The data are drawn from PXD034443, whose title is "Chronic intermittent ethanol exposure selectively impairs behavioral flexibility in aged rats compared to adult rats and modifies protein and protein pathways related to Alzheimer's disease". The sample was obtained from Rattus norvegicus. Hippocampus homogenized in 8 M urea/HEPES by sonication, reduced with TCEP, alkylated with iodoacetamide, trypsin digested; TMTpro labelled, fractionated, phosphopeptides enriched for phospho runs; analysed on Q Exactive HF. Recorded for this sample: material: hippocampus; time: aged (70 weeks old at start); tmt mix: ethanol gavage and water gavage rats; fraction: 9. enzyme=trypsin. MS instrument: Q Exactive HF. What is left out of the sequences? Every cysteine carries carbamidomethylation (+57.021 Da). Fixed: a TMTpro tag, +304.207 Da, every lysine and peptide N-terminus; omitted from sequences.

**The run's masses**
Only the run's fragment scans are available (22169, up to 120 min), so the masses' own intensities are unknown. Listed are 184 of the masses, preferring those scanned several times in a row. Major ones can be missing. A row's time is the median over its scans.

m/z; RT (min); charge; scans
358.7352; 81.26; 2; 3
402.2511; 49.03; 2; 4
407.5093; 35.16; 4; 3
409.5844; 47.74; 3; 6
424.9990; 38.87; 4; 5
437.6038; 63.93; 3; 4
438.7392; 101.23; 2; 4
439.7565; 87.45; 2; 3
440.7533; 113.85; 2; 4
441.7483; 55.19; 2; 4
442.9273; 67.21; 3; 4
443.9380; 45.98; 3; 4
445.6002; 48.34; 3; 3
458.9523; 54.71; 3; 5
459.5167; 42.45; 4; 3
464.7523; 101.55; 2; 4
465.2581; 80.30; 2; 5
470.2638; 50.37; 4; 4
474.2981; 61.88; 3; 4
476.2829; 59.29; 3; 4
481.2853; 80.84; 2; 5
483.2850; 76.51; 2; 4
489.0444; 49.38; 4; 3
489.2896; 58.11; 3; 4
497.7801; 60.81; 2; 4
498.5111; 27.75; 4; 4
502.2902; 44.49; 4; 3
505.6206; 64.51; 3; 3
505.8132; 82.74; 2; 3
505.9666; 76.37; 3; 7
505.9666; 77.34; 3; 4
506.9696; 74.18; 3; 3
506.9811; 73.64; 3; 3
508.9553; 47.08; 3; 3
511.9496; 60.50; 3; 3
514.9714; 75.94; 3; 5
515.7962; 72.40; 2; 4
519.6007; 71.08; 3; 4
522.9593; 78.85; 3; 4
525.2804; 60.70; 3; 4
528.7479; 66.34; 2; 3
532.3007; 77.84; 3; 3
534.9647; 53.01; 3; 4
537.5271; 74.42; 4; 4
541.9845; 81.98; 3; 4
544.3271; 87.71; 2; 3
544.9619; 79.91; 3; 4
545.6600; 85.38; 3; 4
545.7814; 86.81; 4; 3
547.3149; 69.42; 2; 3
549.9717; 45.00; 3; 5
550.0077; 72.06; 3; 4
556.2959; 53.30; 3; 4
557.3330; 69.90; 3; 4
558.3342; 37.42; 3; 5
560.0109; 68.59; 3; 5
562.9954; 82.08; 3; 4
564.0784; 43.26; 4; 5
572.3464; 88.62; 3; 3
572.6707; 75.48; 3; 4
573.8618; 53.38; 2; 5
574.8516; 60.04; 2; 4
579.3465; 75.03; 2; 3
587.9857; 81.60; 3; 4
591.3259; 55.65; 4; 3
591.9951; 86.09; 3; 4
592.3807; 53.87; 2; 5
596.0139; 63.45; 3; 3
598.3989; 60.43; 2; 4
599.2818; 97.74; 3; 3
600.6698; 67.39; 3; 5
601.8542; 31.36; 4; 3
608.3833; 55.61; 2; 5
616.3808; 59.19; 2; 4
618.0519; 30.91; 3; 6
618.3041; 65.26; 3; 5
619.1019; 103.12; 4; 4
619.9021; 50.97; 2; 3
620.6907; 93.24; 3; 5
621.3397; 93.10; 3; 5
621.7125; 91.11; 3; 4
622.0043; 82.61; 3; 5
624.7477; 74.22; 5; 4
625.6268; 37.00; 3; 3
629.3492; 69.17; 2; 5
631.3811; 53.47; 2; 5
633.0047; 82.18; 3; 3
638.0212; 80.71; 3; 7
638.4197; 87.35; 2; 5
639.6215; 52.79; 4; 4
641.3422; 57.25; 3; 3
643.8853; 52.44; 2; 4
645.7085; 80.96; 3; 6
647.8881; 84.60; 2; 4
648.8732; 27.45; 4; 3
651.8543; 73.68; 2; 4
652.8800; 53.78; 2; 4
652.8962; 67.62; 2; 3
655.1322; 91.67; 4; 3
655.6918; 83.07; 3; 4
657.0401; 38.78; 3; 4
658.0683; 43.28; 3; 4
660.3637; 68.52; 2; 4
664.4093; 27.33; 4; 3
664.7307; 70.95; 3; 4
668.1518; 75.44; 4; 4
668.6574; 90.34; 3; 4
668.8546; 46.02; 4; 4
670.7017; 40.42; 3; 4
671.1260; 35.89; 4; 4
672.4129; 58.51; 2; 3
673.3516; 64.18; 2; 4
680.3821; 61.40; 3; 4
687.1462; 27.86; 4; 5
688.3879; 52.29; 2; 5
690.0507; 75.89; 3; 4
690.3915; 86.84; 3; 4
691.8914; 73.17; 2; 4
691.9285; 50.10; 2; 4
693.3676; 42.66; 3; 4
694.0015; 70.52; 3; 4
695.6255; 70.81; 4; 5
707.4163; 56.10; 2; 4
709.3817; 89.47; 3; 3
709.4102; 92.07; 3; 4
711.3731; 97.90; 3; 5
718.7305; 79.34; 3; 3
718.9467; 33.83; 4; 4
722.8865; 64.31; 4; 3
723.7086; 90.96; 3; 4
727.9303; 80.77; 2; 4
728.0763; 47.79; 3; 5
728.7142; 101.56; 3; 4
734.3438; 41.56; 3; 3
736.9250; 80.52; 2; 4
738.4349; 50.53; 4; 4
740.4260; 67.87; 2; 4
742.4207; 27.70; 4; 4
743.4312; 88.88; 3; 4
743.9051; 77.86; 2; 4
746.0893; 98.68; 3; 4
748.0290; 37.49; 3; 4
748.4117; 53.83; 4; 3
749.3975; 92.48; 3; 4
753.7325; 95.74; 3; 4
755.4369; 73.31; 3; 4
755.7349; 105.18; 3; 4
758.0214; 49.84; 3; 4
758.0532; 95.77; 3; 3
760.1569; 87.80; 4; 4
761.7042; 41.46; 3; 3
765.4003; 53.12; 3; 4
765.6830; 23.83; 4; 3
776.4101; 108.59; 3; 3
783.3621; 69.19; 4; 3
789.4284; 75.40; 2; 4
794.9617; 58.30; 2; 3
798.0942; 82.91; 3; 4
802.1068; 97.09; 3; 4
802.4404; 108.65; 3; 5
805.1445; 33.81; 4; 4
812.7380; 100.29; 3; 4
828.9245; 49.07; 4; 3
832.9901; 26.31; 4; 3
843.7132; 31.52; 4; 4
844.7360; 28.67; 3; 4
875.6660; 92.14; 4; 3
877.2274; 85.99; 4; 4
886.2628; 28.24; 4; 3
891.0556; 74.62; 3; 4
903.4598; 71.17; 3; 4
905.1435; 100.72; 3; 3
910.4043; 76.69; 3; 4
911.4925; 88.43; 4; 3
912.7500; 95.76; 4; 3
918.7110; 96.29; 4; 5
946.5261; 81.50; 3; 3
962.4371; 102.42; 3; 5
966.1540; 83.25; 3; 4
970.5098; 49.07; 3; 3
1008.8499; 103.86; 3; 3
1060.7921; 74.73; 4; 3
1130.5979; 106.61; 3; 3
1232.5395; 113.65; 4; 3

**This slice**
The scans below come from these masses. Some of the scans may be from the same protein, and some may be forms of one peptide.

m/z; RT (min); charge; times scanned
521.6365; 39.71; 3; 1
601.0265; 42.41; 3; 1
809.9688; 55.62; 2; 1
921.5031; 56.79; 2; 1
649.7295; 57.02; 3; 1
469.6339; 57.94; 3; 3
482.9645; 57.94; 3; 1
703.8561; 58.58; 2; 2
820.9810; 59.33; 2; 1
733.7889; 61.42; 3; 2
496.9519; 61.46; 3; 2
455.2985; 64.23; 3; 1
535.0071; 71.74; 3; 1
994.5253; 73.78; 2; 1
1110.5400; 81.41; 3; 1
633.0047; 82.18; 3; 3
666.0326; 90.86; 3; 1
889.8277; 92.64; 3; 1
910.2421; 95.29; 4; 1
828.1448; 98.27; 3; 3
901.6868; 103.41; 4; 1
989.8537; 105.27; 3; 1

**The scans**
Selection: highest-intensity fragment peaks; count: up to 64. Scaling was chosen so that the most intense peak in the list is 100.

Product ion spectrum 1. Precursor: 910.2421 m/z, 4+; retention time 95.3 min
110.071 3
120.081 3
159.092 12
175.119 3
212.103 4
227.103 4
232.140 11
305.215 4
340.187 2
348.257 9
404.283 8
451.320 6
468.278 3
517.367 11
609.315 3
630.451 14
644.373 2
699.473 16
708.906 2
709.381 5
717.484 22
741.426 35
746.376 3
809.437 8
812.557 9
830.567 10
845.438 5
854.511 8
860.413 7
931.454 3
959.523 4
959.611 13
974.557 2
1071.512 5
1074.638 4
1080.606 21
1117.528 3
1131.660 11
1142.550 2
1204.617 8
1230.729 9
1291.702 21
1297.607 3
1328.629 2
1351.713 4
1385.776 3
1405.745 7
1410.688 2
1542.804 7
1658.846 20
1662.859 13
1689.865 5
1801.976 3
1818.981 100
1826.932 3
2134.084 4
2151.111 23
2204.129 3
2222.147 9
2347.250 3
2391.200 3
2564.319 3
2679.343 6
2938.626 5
Call: VLLSLEN(+0.98)GVWAPNLHFHNPNPEIPALLDGR [confident, 99%]
From: Fatty acid synthase (Fasn, P12785)
Ions assigned: 110.07 -> Imm-H | 120.08 -> Imm-F | 159.09 -> Imm-W | 175.12 -> y1 | 212.10 -> int(PN) | 227.10 -> int(PE) | 232.14 -> y2 | 305.22 -> whole tag | 340.19 -> int(PEI) | 404.28 -> b1 | 517.37 -> b2 | 609.32 -> int(PNLHF) | 630.45 -> b3 | 644.37 -> y6 | 699.47 -> b4-H2O | 717.48 -> b4 | 741.43 -> y7 | 746.38 -> int(PNLHFH) | 812.56 -> b5-H2O | 830.57 -> b5 | 845.44 -> y15^2 | 854.51 -> y8 | 959.61 -> b6 | 1074.64 -> b7 | 1080.61 -> y10 | 1131.66 -> b8 | 1204.62 -> y21^2 | 1230.73 -> b9 | 1291.70 -> y12 | 1405.75 -> y13 | 1542.80 -> y14 | 1689.87 -> y15 | 1826.93 -> y16 | 2134.08 -> y19-NH3 | 2151.11 -> y19 | 2204.13 -> y20-H2O | 2222.15 -> y20 | 2347.25 -> b18 | 2391.20 -> y21-NH3 | 2564.32 -> y23 | 2679.34 -> y24

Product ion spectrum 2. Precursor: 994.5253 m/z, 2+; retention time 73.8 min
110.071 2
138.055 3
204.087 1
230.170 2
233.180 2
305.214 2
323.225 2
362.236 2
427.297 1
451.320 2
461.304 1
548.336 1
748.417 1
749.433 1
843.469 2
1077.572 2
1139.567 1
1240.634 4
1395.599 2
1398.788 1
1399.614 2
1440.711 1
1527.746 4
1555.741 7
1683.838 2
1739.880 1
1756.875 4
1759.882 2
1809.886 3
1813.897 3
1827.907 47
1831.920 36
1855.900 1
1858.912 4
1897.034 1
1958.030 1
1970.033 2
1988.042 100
Call: unassigned

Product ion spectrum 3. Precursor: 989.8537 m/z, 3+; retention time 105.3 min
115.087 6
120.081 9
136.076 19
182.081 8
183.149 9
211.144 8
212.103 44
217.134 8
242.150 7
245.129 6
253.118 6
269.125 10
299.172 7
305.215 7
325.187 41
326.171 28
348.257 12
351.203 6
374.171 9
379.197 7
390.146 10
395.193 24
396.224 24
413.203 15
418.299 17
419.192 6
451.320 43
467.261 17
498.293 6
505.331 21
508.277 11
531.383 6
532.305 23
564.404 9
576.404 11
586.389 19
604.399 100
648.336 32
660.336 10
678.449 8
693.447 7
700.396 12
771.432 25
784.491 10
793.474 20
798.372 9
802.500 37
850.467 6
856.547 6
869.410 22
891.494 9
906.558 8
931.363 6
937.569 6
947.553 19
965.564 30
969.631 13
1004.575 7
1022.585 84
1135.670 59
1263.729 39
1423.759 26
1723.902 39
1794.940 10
Call: LSVPTYGLQCTQAAPLDSIPNLAAY [confident, 99%]
From: Fatty acid synthase (Fasn, P12785)
Ions assigned: 136.08 -> Imm-Y | 182.08 -> y1 | 183.15 -> int(PL-CO) | 211.14 -> int(PL) | 212.10 -> int(PN) | 242.15 -> int(LQ) | 253.12 -> y2 | 299.17 -> int(GLQ) | 305.22 -> whole tag | 325.19 -> int(IPN) | 326.17 -> int(PLD) | 390.15 -> int(QCT) | 396.22 -> int(PNLA) | 413.20 -> int(PLDS) | 418.30 -> b1 | 419.19 -> int(PTYG) | 467.26 -> int(PNLAA) | 505.33 -> b2 | 576.40 -> a3 | 586.39 -> b3-H2O | 604.40 -> b3 | 648.34 -> y6 | 660.34 -> int(PTYGLQ) | 784.49 -> b5-H2O | 802.50 -> b5 | 937.57 -> a6 | 947.55 -> b6-H2O | 965.56 -> b6 | 1004.58 -> b7-H2O | 1022.59 -> b7 | 1135.67 -> b8 | 1263.73 -> b9 | 1423.76 -> b10 | 1723.90 -> b13 | 1794.94 -> b14

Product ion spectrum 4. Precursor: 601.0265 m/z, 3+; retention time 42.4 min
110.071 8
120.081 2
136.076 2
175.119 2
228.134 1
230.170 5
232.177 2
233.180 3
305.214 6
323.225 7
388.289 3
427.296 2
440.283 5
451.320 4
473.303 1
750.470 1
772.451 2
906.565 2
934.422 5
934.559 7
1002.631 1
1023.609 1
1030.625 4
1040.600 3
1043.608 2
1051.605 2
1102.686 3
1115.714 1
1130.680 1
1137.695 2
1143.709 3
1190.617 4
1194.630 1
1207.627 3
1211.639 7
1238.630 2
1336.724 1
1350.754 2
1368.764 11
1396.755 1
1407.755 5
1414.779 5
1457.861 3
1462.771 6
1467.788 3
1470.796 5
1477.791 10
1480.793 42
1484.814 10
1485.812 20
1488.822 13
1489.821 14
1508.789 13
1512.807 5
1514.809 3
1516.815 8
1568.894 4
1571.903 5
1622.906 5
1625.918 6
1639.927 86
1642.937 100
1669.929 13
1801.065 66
Call: no reliable match

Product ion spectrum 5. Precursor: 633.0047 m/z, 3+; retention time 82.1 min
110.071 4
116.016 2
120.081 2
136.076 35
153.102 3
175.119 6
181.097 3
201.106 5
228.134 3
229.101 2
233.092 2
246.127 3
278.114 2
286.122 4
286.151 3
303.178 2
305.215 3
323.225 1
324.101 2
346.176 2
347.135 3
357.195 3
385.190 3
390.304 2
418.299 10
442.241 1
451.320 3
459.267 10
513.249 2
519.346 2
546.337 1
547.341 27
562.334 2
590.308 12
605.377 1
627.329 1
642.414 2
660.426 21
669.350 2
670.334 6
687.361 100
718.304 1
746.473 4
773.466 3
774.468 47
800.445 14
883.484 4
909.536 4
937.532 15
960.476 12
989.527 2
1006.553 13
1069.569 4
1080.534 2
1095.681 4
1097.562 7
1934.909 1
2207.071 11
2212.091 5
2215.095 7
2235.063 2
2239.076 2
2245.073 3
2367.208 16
Call: LELNYCIPMGVQR [confident, 99%]
From: Sorting and assembly machinery component 50 homolog (Samm50, Q6AXV4)
Ions assigned: 136.08 -> Imm-Y | 175.12 -> y1 | 201.11 -> int(PM-CO) | 228.13 -> int(LN) | 229.10 -> int(PM) | 278.11 -> int(NY) | 286.12 -> int(PMG) | 286.15 -> y2-NH3 | 303.18 -> y2 | 305.22 -> whole tag | 324.10 -> int(YC) | 385.19 -> int(PMGV) | 390.30 -> a1 | 418.30 -> b1 | 442.24 -> y4-NH3 | 459.27 -> y4 | 513.25 -> int(PMGVQ) | 519.35 -> a2 | 547.34 -> b2 | 590.31 -> y5 | 627.33 -> precursor-NH3^3 | 642.41 -> b3-H2O | 660.43 -> b3 | 670.33 -> y6-NH3 | 687.36 -> y6 | 746.47 -> a4 | 774.47 -> b4 | 800.45 -> y7 | 909.54 -> a5 | 937.53 -> b5 | 960.48 -> y8 | 1069.57 -> a6 | 1080.53 -> b6-NH3 | 1097.56 -> b6

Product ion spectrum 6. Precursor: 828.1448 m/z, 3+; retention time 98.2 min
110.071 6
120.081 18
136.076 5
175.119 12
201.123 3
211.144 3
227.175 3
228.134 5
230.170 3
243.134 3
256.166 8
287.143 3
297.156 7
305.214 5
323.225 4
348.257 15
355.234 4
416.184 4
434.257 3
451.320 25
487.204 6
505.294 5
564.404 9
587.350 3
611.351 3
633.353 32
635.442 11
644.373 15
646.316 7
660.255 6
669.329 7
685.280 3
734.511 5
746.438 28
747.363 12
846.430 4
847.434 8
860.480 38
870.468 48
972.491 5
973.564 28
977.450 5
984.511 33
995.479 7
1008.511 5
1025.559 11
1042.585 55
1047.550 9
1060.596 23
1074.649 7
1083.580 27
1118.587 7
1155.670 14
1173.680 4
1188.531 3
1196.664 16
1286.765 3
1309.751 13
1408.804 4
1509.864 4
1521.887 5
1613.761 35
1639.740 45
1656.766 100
Call: Q(+0.98)AQLNLSILLVNPEGPTLTR [confident, 99%]
From: Fatty acid synthase (Fasn, P12785)
Ions assigned: 175.12 -> y1 | 201.12 -> int(LS) | 227.18 -> int(IL) | 228.13 -> int(LN) | 305.21 -> whole tag | 434.26 -> b1 | 505.29 -> b2 | 587.35 -> y5 | 633.35 -> b3 | 644.37 -> y6 | 746.44 -> b4 | 860.48 -> b5 | 870.47 -> y8 | 973.56 -> b6 | 984.51 -> y9 | 1042.59 -> b7-H2O | 1060.60 -> b7 | 1083.58 -> y10 | 1155.67 -> b8-H2O | 1173.68 -> b8 | 1196.66 -> y11 | 1286.77 -> b9 | 1309.75 -> y12 | 1509.86 -> y14

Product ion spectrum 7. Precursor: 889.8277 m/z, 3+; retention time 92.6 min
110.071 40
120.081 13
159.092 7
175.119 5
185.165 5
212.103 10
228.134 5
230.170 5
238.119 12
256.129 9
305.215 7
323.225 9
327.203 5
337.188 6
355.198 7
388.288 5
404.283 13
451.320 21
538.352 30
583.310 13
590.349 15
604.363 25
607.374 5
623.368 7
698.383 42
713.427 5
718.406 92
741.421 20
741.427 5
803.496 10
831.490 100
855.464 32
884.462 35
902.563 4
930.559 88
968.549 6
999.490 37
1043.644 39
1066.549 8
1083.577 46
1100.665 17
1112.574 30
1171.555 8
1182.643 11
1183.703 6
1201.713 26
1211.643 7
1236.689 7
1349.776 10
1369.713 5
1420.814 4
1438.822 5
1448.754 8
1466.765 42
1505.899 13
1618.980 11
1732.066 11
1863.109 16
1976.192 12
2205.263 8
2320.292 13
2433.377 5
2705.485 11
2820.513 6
Call: VGEQIVIGTPGTVLDWCSK [confident, 99%]
From: RNA helicase (Ddx19b, A0A8I6GAE6)
Ions assigned: 159.09 -> Imm-W | 238.12 -> int(GTP-H2O) | 256.13 -> int(GTP) | 305.22 -> whole tag | 355.20 -> int(PGTV) | 404.28 -> b1 | 451.32 -> y1 | 538.35 -> y2 | 583.31 -> int(PGTVLD) | 590.35 -> b3 | 698.38 -> y3 | 718.41 -> b4 | 803.50 -> a5 | 831.49 -> b5 | 884.46 -> y4 | 902.56 -> a6 | 930.56 -> b6 | 999.49 -> y5 | 1043.64 -> b7 | 1100.67 -> b8 | 1112.57 -> y6 | 1183.70 -> b9-H2O | 1201.71 -> b9 | 1211.64 -> y7 | 1369.71 -> y9 | 1438.82 -> b12-H2O | 1448.75 -> y10-H2O | 1466.77 -> y10

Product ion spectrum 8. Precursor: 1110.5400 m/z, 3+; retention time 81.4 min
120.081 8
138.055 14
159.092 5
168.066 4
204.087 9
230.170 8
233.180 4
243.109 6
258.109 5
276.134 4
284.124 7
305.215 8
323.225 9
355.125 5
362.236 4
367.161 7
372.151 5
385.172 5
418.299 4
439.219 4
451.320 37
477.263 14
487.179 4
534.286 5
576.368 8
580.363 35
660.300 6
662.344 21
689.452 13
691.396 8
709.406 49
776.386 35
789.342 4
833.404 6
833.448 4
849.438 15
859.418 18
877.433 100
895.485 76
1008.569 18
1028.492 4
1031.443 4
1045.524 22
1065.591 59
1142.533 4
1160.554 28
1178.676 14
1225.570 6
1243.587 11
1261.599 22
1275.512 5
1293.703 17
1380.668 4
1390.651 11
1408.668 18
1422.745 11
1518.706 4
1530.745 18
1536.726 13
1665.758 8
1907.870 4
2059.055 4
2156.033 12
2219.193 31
Call: GN(+0.98)GQNTPADTFQENQEDLGLWEEK [confident, 99%]
From: Glucosidase, alpha; neutral C (Ganc, D4A7G5)
Ions assigned: 120.08 -> Imm-F | 159.09 -> Imm-W | 243.11 -> int(QN) | 258.11 -> int(QE) | 276.13 -> int(FQ) | 284.12 -> int(PAD) | 305.22 -> whole tag | 362.24 -> b1 | 372.15 -> int(QEN) | 385.17 -> int(TPAD) | 451.32 -> y1 | 477.26 -> b2 | 487.18 -> int(NQED) | 534.29 -> b3 | 580.36 -> y2 | 660.30 -> int(PADTFQ) | 662.34 -> b4 | 691.40 -> y3-H2O | 709.41 -> y3 | 776.39 -> b5 | 849.44 -> a6 | 859.42 -> b6-H2O | 877.43 -> b6 | 895.49 -> y4 | 1008.57 -> y5 | 1028.49 -> b8-NH3 | 1045.52 -> b8 | 1065.59 -> y6 | 1142.53 -> b9-H2O | 1160.55 -> b9 | 1178.68 -> y7 | 1243.59 -> b10-H2O | 1261.60 -> b10 | 1293.70 -> y8 | 1380.67 -> a11 | 1390.65 -> b11-H2O | 1408.67 -> b11 | 1422.75 -> y9 | 1518.71 -> b12-H2O | 1536.73 -> b12 | 1665.76 -> b13 | 1907.87 -> b15

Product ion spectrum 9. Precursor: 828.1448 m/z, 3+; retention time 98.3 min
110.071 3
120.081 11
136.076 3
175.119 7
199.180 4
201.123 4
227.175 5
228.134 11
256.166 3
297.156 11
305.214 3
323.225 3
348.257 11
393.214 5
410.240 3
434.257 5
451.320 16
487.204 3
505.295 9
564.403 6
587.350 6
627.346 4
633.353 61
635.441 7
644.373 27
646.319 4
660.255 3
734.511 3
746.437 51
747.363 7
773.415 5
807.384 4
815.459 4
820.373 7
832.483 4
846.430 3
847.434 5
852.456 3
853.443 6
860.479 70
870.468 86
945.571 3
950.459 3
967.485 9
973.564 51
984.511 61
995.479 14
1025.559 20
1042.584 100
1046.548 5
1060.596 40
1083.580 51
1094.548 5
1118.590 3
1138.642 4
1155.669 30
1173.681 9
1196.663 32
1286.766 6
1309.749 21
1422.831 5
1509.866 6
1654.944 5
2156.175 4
Same precursor as scan 6 and at about the same time. The peaks in common include scan 6's y5, y6, y8, y9, y10, y11, y12 and y14.
Call: Q(+0.98)AQLNLSILLVNPEGPTLTR [confident, 99%]
From: Fatty acid synthase (Fasn, P12785)
Ions assigned: 175.12 -> y1 | 199.18 -> int(IL-CO) | 201.12 -> int(LS) | 227.18 -> int(IL) | 228.13 -> int(LN) | 305.21 -> whole tag | 434.26 -> b1 | 505.30 -> b2 | 587.35 -> y5 | 627.35 -> y6-NH3 | 633.35 -> b3 | 644.37 -> y6 | 746.44 -> b4 | 773.42 -> y7 | 832.48 -> a5 | 852.46 -> y8-H2O | 853.44 -> y8-NH3 | 860.48 -> b5 | 870.47 -> y8 | 945.57 -> a6 | 967.49 -> y9-NH3 | 973.56 -> b6 | 984.51 -> y9 | 1042.58 -> b7-H2O | 1060.60 -> b7 | 1083.58 -> y10 | 1155.67 -> b8-H2O | 1173.68 -> b8 | 1196.66 -> y11 | 1286.77 -> b9 | 1309.75 -> y12 | 1422.83 -> y13 | 1509.87 -> y14

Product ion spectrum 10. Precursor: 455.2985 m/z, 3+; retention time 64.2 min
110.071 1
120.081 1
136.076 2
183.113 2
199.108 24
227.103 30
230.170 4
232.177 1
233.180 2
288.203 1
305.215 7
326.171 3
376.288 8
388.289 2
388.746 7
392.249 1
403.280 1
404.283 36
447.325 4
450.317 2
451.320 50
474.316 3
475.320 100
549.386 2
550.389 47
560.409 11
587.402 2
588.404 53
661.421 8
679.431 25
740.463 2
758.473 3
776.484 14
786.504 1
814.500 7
Call: VAIPEVK [confident, 99%]
From: Serine/threonine-protein kinase WNK1 (Wnk1, Q9JIH7)
Ions assigned: 199.11 -> int(PE-CO) | 227.10 -> int(PE) | 305.22 -> whole tag | 326.17 -> int(PEV) | 376.29 -> a1 | 388.75 -> y4^2 | 404.28 -> b1 | 447.33 -> a2 | 451.32 -> y1 | 475.32 -> b2 | 550.39 -> y2 | 560.41 -> a3 | 588.40 -> b3 | 661.42 -> y3-H2O | 679.43 -> y3 | 758.47 -> y4-H2O | 776.48 -> y4 | 786.50 -> a5 | 814.50 -> b5

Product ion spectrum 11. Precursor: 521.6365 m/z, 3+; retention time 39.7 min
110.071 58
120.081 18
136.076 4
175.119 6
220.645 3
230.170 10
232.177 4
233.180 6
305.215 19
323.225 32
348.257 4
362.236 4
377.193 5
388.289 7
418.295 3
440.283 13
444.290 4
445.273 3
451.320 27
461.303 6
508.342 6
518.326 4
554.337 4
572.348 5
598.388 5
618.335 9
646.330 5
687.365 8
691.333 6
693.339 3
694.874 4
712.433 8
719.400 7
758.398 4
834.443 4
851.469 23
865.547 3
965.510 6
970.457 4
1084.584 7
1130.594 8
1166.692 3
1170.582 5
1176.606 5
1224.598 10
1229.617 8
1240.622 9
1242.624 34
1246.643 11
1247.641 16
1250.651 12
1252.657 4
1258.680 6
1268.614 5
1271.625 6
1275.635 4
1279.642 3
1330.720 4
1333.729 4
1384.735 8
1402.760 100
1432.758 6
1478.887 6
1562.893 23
Call: RQFDNFK [fairly confident, 95%]
From: Fibroblast growth factor (Acidic) intracellular binding protein, isoform CRA_d (Fibp, A6HZ60)
Ions assigned: 120.08 -> Imm-F | 305.22 -> whole tag | 451.32 -> y1 | 572.35 -> b2-NH3 | 598.39 -> y2 | 712.43 -> y3 | 834.44 -> b4-NH3 | 851.47 -> b4 | 965.51 -> b5 | 1084.58 -> y6-H2O | 1562.89 -> precursor

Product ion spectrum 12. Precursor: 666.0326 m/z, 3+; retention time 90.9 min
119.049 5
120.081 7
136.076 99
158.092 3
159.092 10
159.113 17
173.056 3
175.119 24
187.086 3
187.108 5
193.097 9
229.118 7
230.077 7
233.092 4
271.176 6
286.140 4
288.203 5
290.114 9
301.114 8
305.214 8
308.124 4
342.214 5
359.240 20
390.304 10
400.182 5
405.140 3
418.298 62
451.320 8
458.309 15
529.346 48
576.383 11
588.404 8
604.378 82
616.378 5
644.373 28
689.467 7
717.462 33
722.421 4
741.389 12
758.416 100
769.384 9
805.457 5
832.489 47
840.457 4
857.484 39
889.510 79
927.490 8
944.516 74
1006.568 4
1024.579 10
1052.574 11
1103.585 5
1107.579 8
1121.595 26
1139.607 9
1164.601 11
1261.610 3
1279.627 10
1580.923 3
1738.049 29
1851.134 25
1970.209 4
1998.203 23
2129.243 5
Call: LWLDGYSVNDAVALR [confident, 99%]
From: Fibroblast growth factor (Acidic) intracellular binding protein, isoform CRA_d (Fibp, A6HZ60)
Ions assigned: 136.08 -> Imm-Y | 158.09 -> y1-NH3 | 159.09 -> Imm-W | 159.11 -> int(SV-CO) | 173.06 -> int(DG) | 175.12 -> y1 | 187.11 -> int(SV) | 229.12 -> int(LD) | 230.08 -> int(ND) | 271.18 -> y2-NH3 | 286.14 -> int(LDG) | 288.20 -> y2 | 290.11 -> int(GYS-H2O) | 301.11 -> int(NDA) | 305.21 -> whole tag | 308.12 -> int(GYS) | 342.21 -> y3-NH3 | 359.24 -> y3 | 390.30 -> a1 | 400.18 -> int(VNDA) | 418.30 -> b1 | 458.31 -> y4 | 529.35 -> y5 | 576.38 -> a2 | 604.38 -> b2 | 644.37 -> y6 | 689.47 -> a3 | 717.46 -> b3 | 741.39 -> y7-NH3 | 758.42 -> y7 | 832.49 -> b4 | 840.46 -> y8-NH3 | 857.48 -> y8 | 889.51 -> b5 | 927.49 -> y9-NH3 | 944.52 -> y9 | 1024.58 -> a6 | 1052.57 -> b6 | 1107.58 -> y10 | 1121.60 -> b7-H2O | 1139.61 -> b7 | 1164.60 -> y11 | 1261.61 -> y12-H2O | 1279.63 -> y12

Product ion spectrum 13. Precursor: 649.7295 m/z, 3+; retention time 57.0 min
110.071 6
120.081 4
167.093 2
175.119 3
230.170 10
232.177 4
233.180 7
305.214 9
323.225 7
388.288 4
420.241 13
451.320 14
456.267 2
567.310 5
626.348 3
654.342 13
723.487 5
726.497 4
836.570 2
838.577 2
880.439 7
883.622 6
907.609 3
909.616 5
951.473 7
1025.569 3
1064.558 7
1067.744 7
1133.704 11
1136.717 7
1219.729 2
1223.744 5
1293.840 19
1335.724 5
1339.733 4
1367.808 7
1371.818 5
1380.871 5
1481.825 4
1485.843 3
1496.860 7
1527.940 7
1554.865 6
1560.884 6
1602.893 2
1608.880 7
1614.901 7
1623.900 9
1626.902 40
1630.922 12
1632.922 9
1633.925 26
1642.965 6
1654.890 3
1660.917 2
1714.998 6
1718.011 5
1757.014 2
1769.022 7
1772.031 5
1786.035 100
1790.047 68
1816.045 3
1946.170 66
Call: DFSPEALKK [confident, 99%]
From: Eukaryotic translation initiation factor 3 subunit H (Eif3h, Q6P9U8)
Ions assigned: 120.08 -> Imm-F | 305.21 -> whole tag | 420.24 -> b1 | 451.32 -> y1 | 567.31 -> b2 | 626.35 -> a3 | 654.34 -> b3 | 880.44 -> b5 | 883.62 -> y2 | 951.47 -> b6 | 1064.56 -> b7 | 1067.74 -> y4 | 1293.84 -> y6 | 1380.87 -> y7 | 1496.86 -> b8 | 1527.94 -> y8

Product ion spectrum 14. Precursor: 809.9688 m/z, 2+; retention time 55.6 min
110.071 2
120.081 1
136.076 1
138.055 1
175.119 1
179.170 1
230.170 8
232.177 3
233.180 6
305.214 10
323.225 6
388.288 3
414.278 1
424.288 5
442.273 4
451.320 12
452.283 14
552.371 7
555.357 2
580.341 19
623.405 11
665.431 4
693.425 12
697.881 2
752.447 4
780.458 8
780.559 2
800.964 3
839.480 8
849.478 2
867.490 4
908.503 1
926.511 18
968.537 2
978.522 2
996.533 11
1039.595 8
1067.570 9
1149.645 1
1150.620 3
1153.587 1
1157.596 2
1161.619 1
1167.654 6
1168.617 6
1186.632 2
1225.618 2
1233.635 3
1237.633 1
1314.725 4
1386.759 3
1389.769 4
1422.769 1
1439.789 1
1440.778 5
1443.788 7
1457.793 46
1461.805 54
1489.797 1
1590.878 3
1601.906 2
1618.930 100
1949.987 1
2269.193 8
Call: FQISSEATK [confident, 99%]
From: Glucosidase, alpha; neutral C (Ganc, D4A7G5)
Ions assigned: 120.08 -> Imm-F | 305.21 -> whole tag | 424.29 -> a1 | 451.32 -> y1 | 452.28 -> b1 | 552.37 -> y2 | 580.34 -> b2 | 623.41 -> y3 | 665.43 -> a3 | 693.43 -> b3 | 752.45 -> y4 | 780.46 -> b4 | 800.96 -> precursor-H2O^2 | 839.48 -> y5 | 849.48 -> b5-H2O | 867.49 -> b5 | 908.50 -> y6-H2O | 926.51 -> y6 | 968.54 -> a6 | 978.52 -> b6-H2O | 996.53 -> b6 | 1039.60 -> y7 | 1067.57 -> b7 | 1149.65 -> y8-H2O | 1167.65 -> y8 | 1168.62 -> b8 | 1618.93 -> precursor

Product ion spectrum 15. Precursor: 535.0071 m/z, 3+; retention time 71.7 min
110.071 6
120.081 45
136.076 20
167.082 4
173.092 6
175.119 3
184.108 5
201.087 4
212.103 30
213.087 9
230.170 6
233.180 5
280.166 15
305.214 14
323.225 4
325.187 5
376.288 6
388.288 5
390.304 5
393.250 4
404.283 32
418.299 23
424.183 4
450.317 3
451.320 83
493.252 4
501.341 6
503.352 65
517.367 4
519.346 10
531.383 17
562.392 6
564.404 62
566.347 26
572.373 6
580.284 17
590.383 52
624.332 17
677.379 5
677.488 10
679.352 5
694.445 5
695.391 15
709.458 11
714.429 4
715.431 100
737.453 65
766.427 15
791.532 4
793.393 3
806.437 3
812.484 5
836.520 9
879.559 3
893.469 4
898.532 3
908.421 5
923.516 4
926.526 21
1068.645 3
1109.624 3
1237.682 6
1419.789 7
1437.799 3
Call: VVPDPNIIK [confident, 99%]
From: RNA helicase (Ddx19b, A0A8I6GAE6)
Ions assigned: 184.11 -> int(PN-CO) | 212.10 -> int(PN) | 213.09 -> int(PD) | 305.21 -> whole tag | 325.19 -> int(PNI) | 376.29 -> a1 | 404.28 -> b1 | 424.18 -> int(PDPN) | 451.32 -> y1 | 503.35 -> b2 | 564.40 -> y2 | 677.49 -> y3 | 715.43 -> b4 | 791.53 -> y4 | 812.48 -> b5 | 898.53 -> a6 | 926.53 -> b6

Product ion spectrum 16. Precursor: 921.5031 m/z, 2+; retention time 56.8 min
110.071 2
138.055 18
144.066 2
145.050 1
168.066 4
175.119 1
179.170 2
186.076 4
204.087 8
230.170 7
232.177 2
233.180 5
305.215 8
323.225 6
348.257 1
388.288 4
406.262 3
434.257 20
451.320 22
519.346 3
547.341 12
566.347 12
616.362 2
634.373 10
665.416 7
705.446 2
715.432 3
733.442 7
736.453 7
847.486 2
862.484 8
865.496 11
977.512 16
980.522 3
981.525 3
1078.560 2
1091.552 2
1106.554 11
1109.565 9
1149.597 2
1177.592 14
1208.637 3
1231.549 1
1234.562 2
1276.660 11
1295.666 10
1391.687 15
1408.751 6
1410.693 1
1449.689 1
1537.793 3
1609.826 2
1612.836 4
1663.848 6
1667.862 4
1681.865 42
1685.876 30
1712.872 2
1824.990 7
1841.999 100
Call: EISVEDEAVDK [confident, 99%]
From: Glucosidase, alpha; neutral C (Ganc, D4A7G5)
Ions assigned: 305.22 -> whole tag | 406.26 -> a1 | 434.26 -> b1 | 451.32 -> y1 | 519.35 -> a2 | 547.34 -> b2 | 566.35 -> y2 | 616.36 -> b3-H2O | 634.37 -> b3 | 665.42 -> y3 | 705.45 -> a4 | 715.43 -> b4-H2O | 733.44 -> b4 | 736.45 -> y4 | 847.49 -> y5-H2O | 862.48 -> b5 | 865.50 -> y5 | 977.51 -> b6 | 980.52 -> y6 | 981.53 -> y6 iso1 | 1078.56 -> a7 | 1091.55 -> y7-H2O | 1106.55 -> b7 | 1109.57 -> y7 | 1149.60 -> a8 | 1177.59 -> b8 | 1208.64 -> y8 | 1276.66 -> b9 | 1295.67 -> y9 | 1391.69 -> b10 | 1408.75 -> y10 | 1842.00 -> precursor

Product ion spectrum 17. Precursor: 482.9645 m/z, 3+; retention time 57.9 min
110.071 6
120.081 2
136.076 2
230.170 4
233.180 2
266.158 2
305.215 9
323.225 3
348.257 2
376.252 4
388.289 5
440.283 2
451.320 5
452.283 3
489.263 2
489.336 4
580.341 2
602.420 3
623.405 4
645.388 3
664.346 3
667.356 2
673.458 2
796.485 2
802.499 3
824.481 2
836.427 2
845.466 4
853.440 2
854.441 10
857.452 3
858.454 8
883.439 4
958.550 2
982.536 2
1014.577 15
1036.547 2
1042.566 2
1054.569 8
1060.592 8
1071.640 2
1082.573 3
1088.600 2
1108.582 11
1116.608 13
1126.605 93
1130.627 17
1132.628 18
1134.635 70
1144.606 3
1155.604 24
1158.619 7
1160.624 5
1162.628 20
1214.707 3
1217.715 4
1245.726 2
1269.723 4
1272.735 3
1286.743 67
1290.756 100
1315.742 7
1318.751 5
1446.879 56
Call: ALIAEATK + a sodium ion in place of a proton (+21.982 Da) (site open) [tentative, 40%] or other [tentative, 60%]
From: Fatty acid synthase (Fasn, P12785), if the peptide is right
Ions assigned: 305.22 -> whole tag | 348.26 -> a1 | 376.25 -> b1 | 451.32 -> y1 | 489.34 -> b2 | 602.42 -> b3 | 623.41 -> y3 | 673.46 -> b4 | 796.49 -> a5 | 824.48 -> b5 | 845.47 -> y5 | 958.55 -> y6 | 1071.64 -> y7 | 1446.88 -> precursor

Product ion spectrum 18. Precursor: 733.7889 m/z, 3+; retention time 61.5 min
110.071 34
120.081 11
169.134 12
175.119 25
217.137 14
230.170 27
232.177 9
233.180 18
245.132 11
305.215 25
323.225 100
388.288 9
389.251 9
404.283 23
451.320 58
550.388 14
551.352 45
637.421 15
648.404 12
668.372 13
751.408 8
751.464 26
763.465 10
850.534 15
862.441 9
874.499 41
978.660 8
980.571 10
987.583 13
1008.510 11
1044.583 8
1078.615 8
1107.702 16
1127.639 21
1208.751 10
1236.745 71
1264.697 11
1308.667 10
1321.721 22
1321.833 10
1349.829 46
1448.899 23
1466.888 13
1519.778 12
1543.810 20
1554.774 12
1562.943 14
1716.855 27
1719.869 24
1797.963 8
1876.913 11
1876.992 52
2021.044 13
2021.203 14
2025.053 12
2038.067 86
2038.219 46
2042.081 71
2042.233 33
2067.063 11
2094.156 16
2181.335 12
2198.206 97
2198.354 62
Call: KLQEEIVNSVK [confident, 99%]
From: Iron-sulfur clusters transporter ABCB7, mitochondrial (Abcb7, Q704E8)
Ions assigned: 305.22 -> whole tag | 451.32 -> y1 | 550.39 -> y2 | 637.42 -> y3 | 751.46 -> y4 | 850.53 -> y5 | 978.66 -> b3 | 1107.70 -> b4 | 1208.75 -> a5 | 1236.75 -> b5 | 1321.83 -> a6 | 1349.83 -> b6 | 1448.90 -> b7 | 1562.94 -> b8

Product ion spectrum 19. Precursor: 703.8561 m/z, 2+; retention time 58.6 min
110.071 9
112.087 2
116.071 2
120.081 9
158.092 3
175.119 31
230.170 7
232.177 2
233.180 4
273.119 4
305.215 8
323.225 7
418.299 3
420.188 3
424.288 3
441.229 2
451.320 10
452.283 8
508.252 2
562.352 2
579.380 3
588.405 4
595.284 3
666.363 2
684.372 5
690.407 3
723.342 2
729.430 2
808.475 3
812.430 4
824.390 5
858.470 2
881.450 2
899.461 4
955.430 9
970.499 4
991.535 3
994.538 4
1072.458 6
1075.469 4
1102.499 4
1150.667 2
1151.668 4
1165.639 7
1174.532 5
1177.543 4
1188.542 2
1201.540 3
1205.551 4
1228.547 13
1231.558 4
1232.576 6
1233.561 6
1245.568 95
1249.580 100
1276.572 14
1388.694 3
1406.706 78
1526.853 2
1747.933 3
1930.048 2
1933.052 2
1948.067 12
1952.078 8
Call: FMTQSAFDR [confident, 99%]
From: Protein TANC1 (Tanc1, Q6F6B3)
Ions assigned: 112.09 -> Imm-R-NH3 | 120.08 -> Imm-F | 158.09 -> y1-NH3 | 175.12 -> y1 | 273.12 -> y2-NH3 | 305.22 -> whole tag | 420.19 -> y3-NH3 | 424.29 -> a1 | 452.28 -> b1 | 508.25 -> y4 | 595.28 -> y5 | 666.36 -> b3-H2O | 684.37 -> b3 | 723.34 -> y6 | 812.43 -> b4 | 824.39 -> y7 | 881.45 -> b5-H2O | 899.46 -> b5 | 955.43 -> y8 | 970.50 -> b6 | 1406.71 -> precursor

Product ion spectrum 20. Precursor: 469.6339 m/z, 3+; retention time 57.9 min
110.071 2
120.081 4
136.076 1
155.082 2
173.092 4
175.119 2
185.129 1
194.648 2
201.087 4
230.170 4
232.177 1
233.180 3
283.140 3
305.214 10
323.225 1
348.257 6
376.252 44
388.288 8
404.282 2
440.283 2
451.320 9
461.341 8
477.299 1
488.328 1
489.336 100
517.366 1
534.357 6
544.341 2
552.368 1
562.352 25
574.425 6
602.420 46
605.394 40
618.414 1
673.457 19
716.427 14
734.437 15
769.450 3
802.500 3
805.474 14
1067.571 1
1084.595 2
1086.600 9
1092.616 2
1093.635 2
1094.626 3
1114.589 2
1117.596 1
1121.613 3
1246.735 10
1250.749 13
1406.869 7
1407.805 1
Call: ALIAEAT(-18.01)K [fairly confident, 85%] or other [doubtful, 15%]
From: Fatty acid synthase (Fasn, P12785)
Ions assigned: 155.08 -> int(AT(-18.01)) | 173.09 -> int(AE-CO) | 185.13 -> int(IA) | 201.09 -> int(AE) | 305.21 -> whole tag | 348.26 -> a1 | 376.25 -> b1 | 451.32 -> y1 | 461.34 -> a2 | 489.34 -> b2 | 534.36 -> y2 | 574.43 -> a3 | 602.42 -> b3 | 605.39 -> y3 | 673.46 -> b4 | 716.43 -> y4-H2O | 734.44 -> y4 | 802.50 -> b5 | 805.47 -> y5

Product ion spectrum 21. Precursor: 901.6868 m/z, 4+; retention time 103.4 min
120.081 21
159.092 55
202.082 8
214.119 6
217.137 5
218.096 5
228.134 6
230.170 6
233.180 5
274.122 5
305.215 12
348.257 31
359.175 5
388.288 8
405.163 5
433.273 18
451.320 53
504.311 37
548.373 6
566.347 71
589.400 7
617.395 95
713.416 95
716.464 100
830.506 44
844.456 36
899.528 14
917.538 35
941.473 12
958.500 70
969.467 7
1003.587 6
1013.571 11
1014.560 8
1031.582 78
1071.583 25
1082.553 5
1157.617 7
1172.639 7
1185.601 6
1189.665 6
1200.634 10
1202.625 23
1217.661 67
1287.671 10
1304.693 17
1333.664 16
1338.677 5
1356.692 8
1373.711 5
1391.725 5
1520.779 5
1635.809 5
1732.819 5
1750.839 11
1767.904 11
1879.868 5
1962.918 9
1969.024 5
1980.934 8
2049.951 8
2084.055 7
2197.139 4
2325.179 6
Call: QALVNSNWSSFNDETCLMMINMFDK [confident, 99%]
From: Peflin (Pef1, Q641Z8)
Ions assigned: 120.08 -> Imm-F | 159.09 -> Imm-W | 202.08 -> int(NS) | 214.12 -> int(VN) | 228.13 -> int(IN) | 274.12 -> int(CL) | 305.22 -> whole tag | 359.18 -> int(MIN) | 405.16 -> int(CLM) | 433.27 -> b1 | 451.32 -> y1 | 504.31 -> b2 | 566.35 -> y2 | 589.40 -> a3 | 617.40 -> b3 | 713.42 -> y3 | 716.46 -> b4 | 830.51 -> b5 | 844.46 -> y4 | 899.53 -> b6-H2O | 917.54 -> b6 | 941.47 -> y5-NH3 | 958.50 -> y5 | 1003.59 -> a7 | 1013.57 -> b7-H2O | 1014.56 -> b7-NH3 | 1031.58 -> b7 | 1071.58 -> y6 | 1185.60 -> y7-NH3 | 1189.67 -> a8 | 1200.63 -> b8-NH3 | 1202.63 -> y7 | 1217.66 -> b8 | 1287.67 -> b9-NH3 | 1304.69 -> b9 | 1333.66 -> y8 | 1373.71 -> b10-H2O | 1391.73 -> b10 | 1520.78 -> b11-H2O | 1635.81 -> b12-NH3 | 1750.84 -> b13-NH3 | 1879.87 -> b14-NH3 | 1980.93 -> b15-NH3

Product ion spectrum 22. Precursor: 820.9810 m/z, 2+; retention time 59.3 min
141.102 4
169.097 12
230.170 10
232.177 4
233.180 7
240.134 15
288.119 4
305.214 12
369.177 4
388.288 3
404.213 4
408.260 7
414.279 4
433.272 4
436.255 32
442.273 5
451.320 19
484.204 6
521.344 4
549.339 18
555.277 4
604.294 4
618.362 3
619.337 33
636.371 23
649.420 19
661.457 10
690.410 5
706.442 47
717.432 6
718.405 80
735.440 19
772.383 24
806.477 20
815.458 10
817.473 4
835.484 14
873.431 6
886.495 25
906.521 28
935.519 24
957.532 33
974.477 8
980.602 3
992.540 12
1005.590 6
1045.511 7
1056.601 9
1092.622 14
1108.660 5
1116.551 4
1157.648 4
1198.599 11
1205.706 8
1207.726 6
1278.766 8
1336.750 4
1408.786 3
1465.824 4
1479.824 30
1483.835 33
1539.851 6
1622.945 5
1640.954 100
Call: MISVAEGPTK [confident, 99%]
From: MTOR-associated protein MEAK7 (Meak7, A0ABK0LQB5)
Ions assigned: 305.21 -> whole tag | 408.26 -> a1 | 436.26 -> b1 | 451.32 -> y1 | 521.34 -> a2 | 549.34 -> b2 | 618.36 -> b3-H2O | 636.37 -> b3 | 649.42 -> y3 | 706.44 -> y4 | 717.43 -> b4-H2O | 735.44 -> b4 | 806.48 -> b5 | 817.47 -> y5-H2O | 835.48 -> y5 | 906.52 -> y6 | 935.52 -> b6 | 992.54 -> b7 | 1005.59 -> y7 | 1092.62 -> y8 | 1205.71 -> y9 | 1640.95 -> precursor

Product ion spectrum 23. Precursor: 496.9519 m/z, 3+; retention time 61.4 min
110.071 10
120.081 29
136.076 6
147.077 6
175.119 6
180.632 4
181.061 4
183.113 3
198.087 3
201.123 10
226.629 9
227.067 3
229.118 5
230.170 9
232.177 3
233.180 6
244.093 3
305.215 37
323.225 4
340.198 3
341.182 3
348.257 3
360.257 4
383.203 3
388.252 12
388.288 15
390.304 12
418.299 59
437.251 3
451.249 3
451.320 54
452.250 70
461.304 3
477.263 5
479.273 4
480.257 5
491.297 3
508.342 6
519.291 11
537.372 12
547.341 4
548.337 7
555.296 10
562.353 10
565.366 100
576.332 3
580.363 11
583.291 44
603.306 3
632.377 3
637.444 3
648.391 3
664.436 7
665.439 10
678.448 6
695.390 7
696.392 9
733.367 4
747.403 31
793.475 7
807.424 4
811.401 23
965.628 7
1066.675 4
Call: M(+15.99)MLDLNK [confident, 99%]
From: Trifunctional enzyme subunit beta, mitochondrial (Hadhb, Q60587)
Ions assigned: 201.12 -> int(LD-CO) | 229.12 -> int(LD) | 305.22 -> whole tag | 451.32 -> y1 | 452.25 -> b1 | 519.29 -> b2-CH4SO | 548.34 -> y2-NH3 | 555.30 -> a2 | 565.37 -> y2 | 583.29 -> b2 | 632.38 -> b3-CH4SO | 678.45 -> y3 | 747.40 -> b4-CH4SO | 793.48 -> y4 | 811.40 -> b4

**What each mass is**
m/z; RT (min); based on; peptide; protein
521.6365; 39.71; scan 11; RQFDNFK; Fibp
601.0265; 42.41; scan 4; unknown; -
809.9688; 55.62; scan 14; FQISSEATK; Ganc
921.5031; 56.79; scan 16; EISVEDEAVDK; Ganc
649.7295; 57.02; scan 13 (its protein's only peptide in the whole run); DFSPEALKK; Eif3h (rests on one peptide)
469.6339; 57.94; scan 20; ALIAEAT(-18.01)K; Fasn
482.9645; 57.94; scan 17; ALIAEATK + a sodium ion in place of a proton (+21.982 Da) (site open) (only a guess); Fasn, if the peptide is right
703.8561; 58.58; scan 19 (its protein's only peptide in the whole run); FMTQSAFDR; Tanc1 (rests on one peptide)
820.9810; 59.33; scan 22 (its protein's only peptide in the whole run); MISVAEGPTK; Meak7 (rests on one peptide)
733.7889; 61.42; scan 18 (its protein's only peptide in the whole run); KLQEEIVNSVK; Abcb7 (rests on one peptide)
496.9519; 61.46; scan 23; M(+15.99)MLDLNK; Hadhb
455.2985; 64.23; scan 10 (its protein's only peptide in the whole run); VAIPEVK; Wnk1 (rests on one peptide)
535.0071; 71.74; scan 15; VVPDPNIIK; Ddx19b
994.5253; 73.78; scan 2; unknown; -
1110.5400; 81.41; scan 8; GN(+0.98)GQNTPADTFQENQEDLGLWEEK; Ganc
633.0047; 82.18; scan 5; LELNYCIPMGVQR; Samm50
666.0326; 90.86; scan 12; LWLDGYSVNDAVALR; Fibp
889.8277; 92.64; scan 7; VGEQIVIGTPGTVLDWCSK; Ddx19b
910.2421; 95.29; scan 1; VLLSLEN(+0.98)GVWAPNLHFHNPNPEIPALLDGR; Fasn
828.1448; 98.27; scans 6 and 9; Q(+0.98)AQLNLSILLVNPEGPTLTR; Fasn
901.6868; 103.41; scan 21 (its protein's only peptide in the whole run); QALVNSNWSSFNDETCLMMINMFDK; Pef1 (rests on one peptide)
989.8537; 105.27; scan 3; LSVPTYGLQCTQAAPLDSIPNLAAY; Fasn

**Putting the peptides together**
- Scans 1, 3, 6, 9 and 20: 4 peptides of Fatty acid synthase (Fasn, P12785). These scans cover residues 344-373, 1948-1955, 2208-2227 and 2258-2282 of its 2505 residues. Scan 17 may belong here too.
- Scans 7 and 15: 2 peptides of RNA helicase (Ddx19b, A0A8I6GAE6). These scans cover residues 222-240 and 301-309 of its 492 residues.
- Scans 8, 14 and 16: 3 peptides of Glucosidase, alpha; neutral C (Ganc, D4A7G5). These scans cover residues 8-18, 59-67 and 174-197 of its 913 residues.
- Scans 11 and 12: 2 peptides of Fibroblast growth factor (Acidic) intracellular binding protein, isoform CRA_d (Fibp, A6HZ60). These scans cover residues 22-36 and 136-142 of its 364 residues.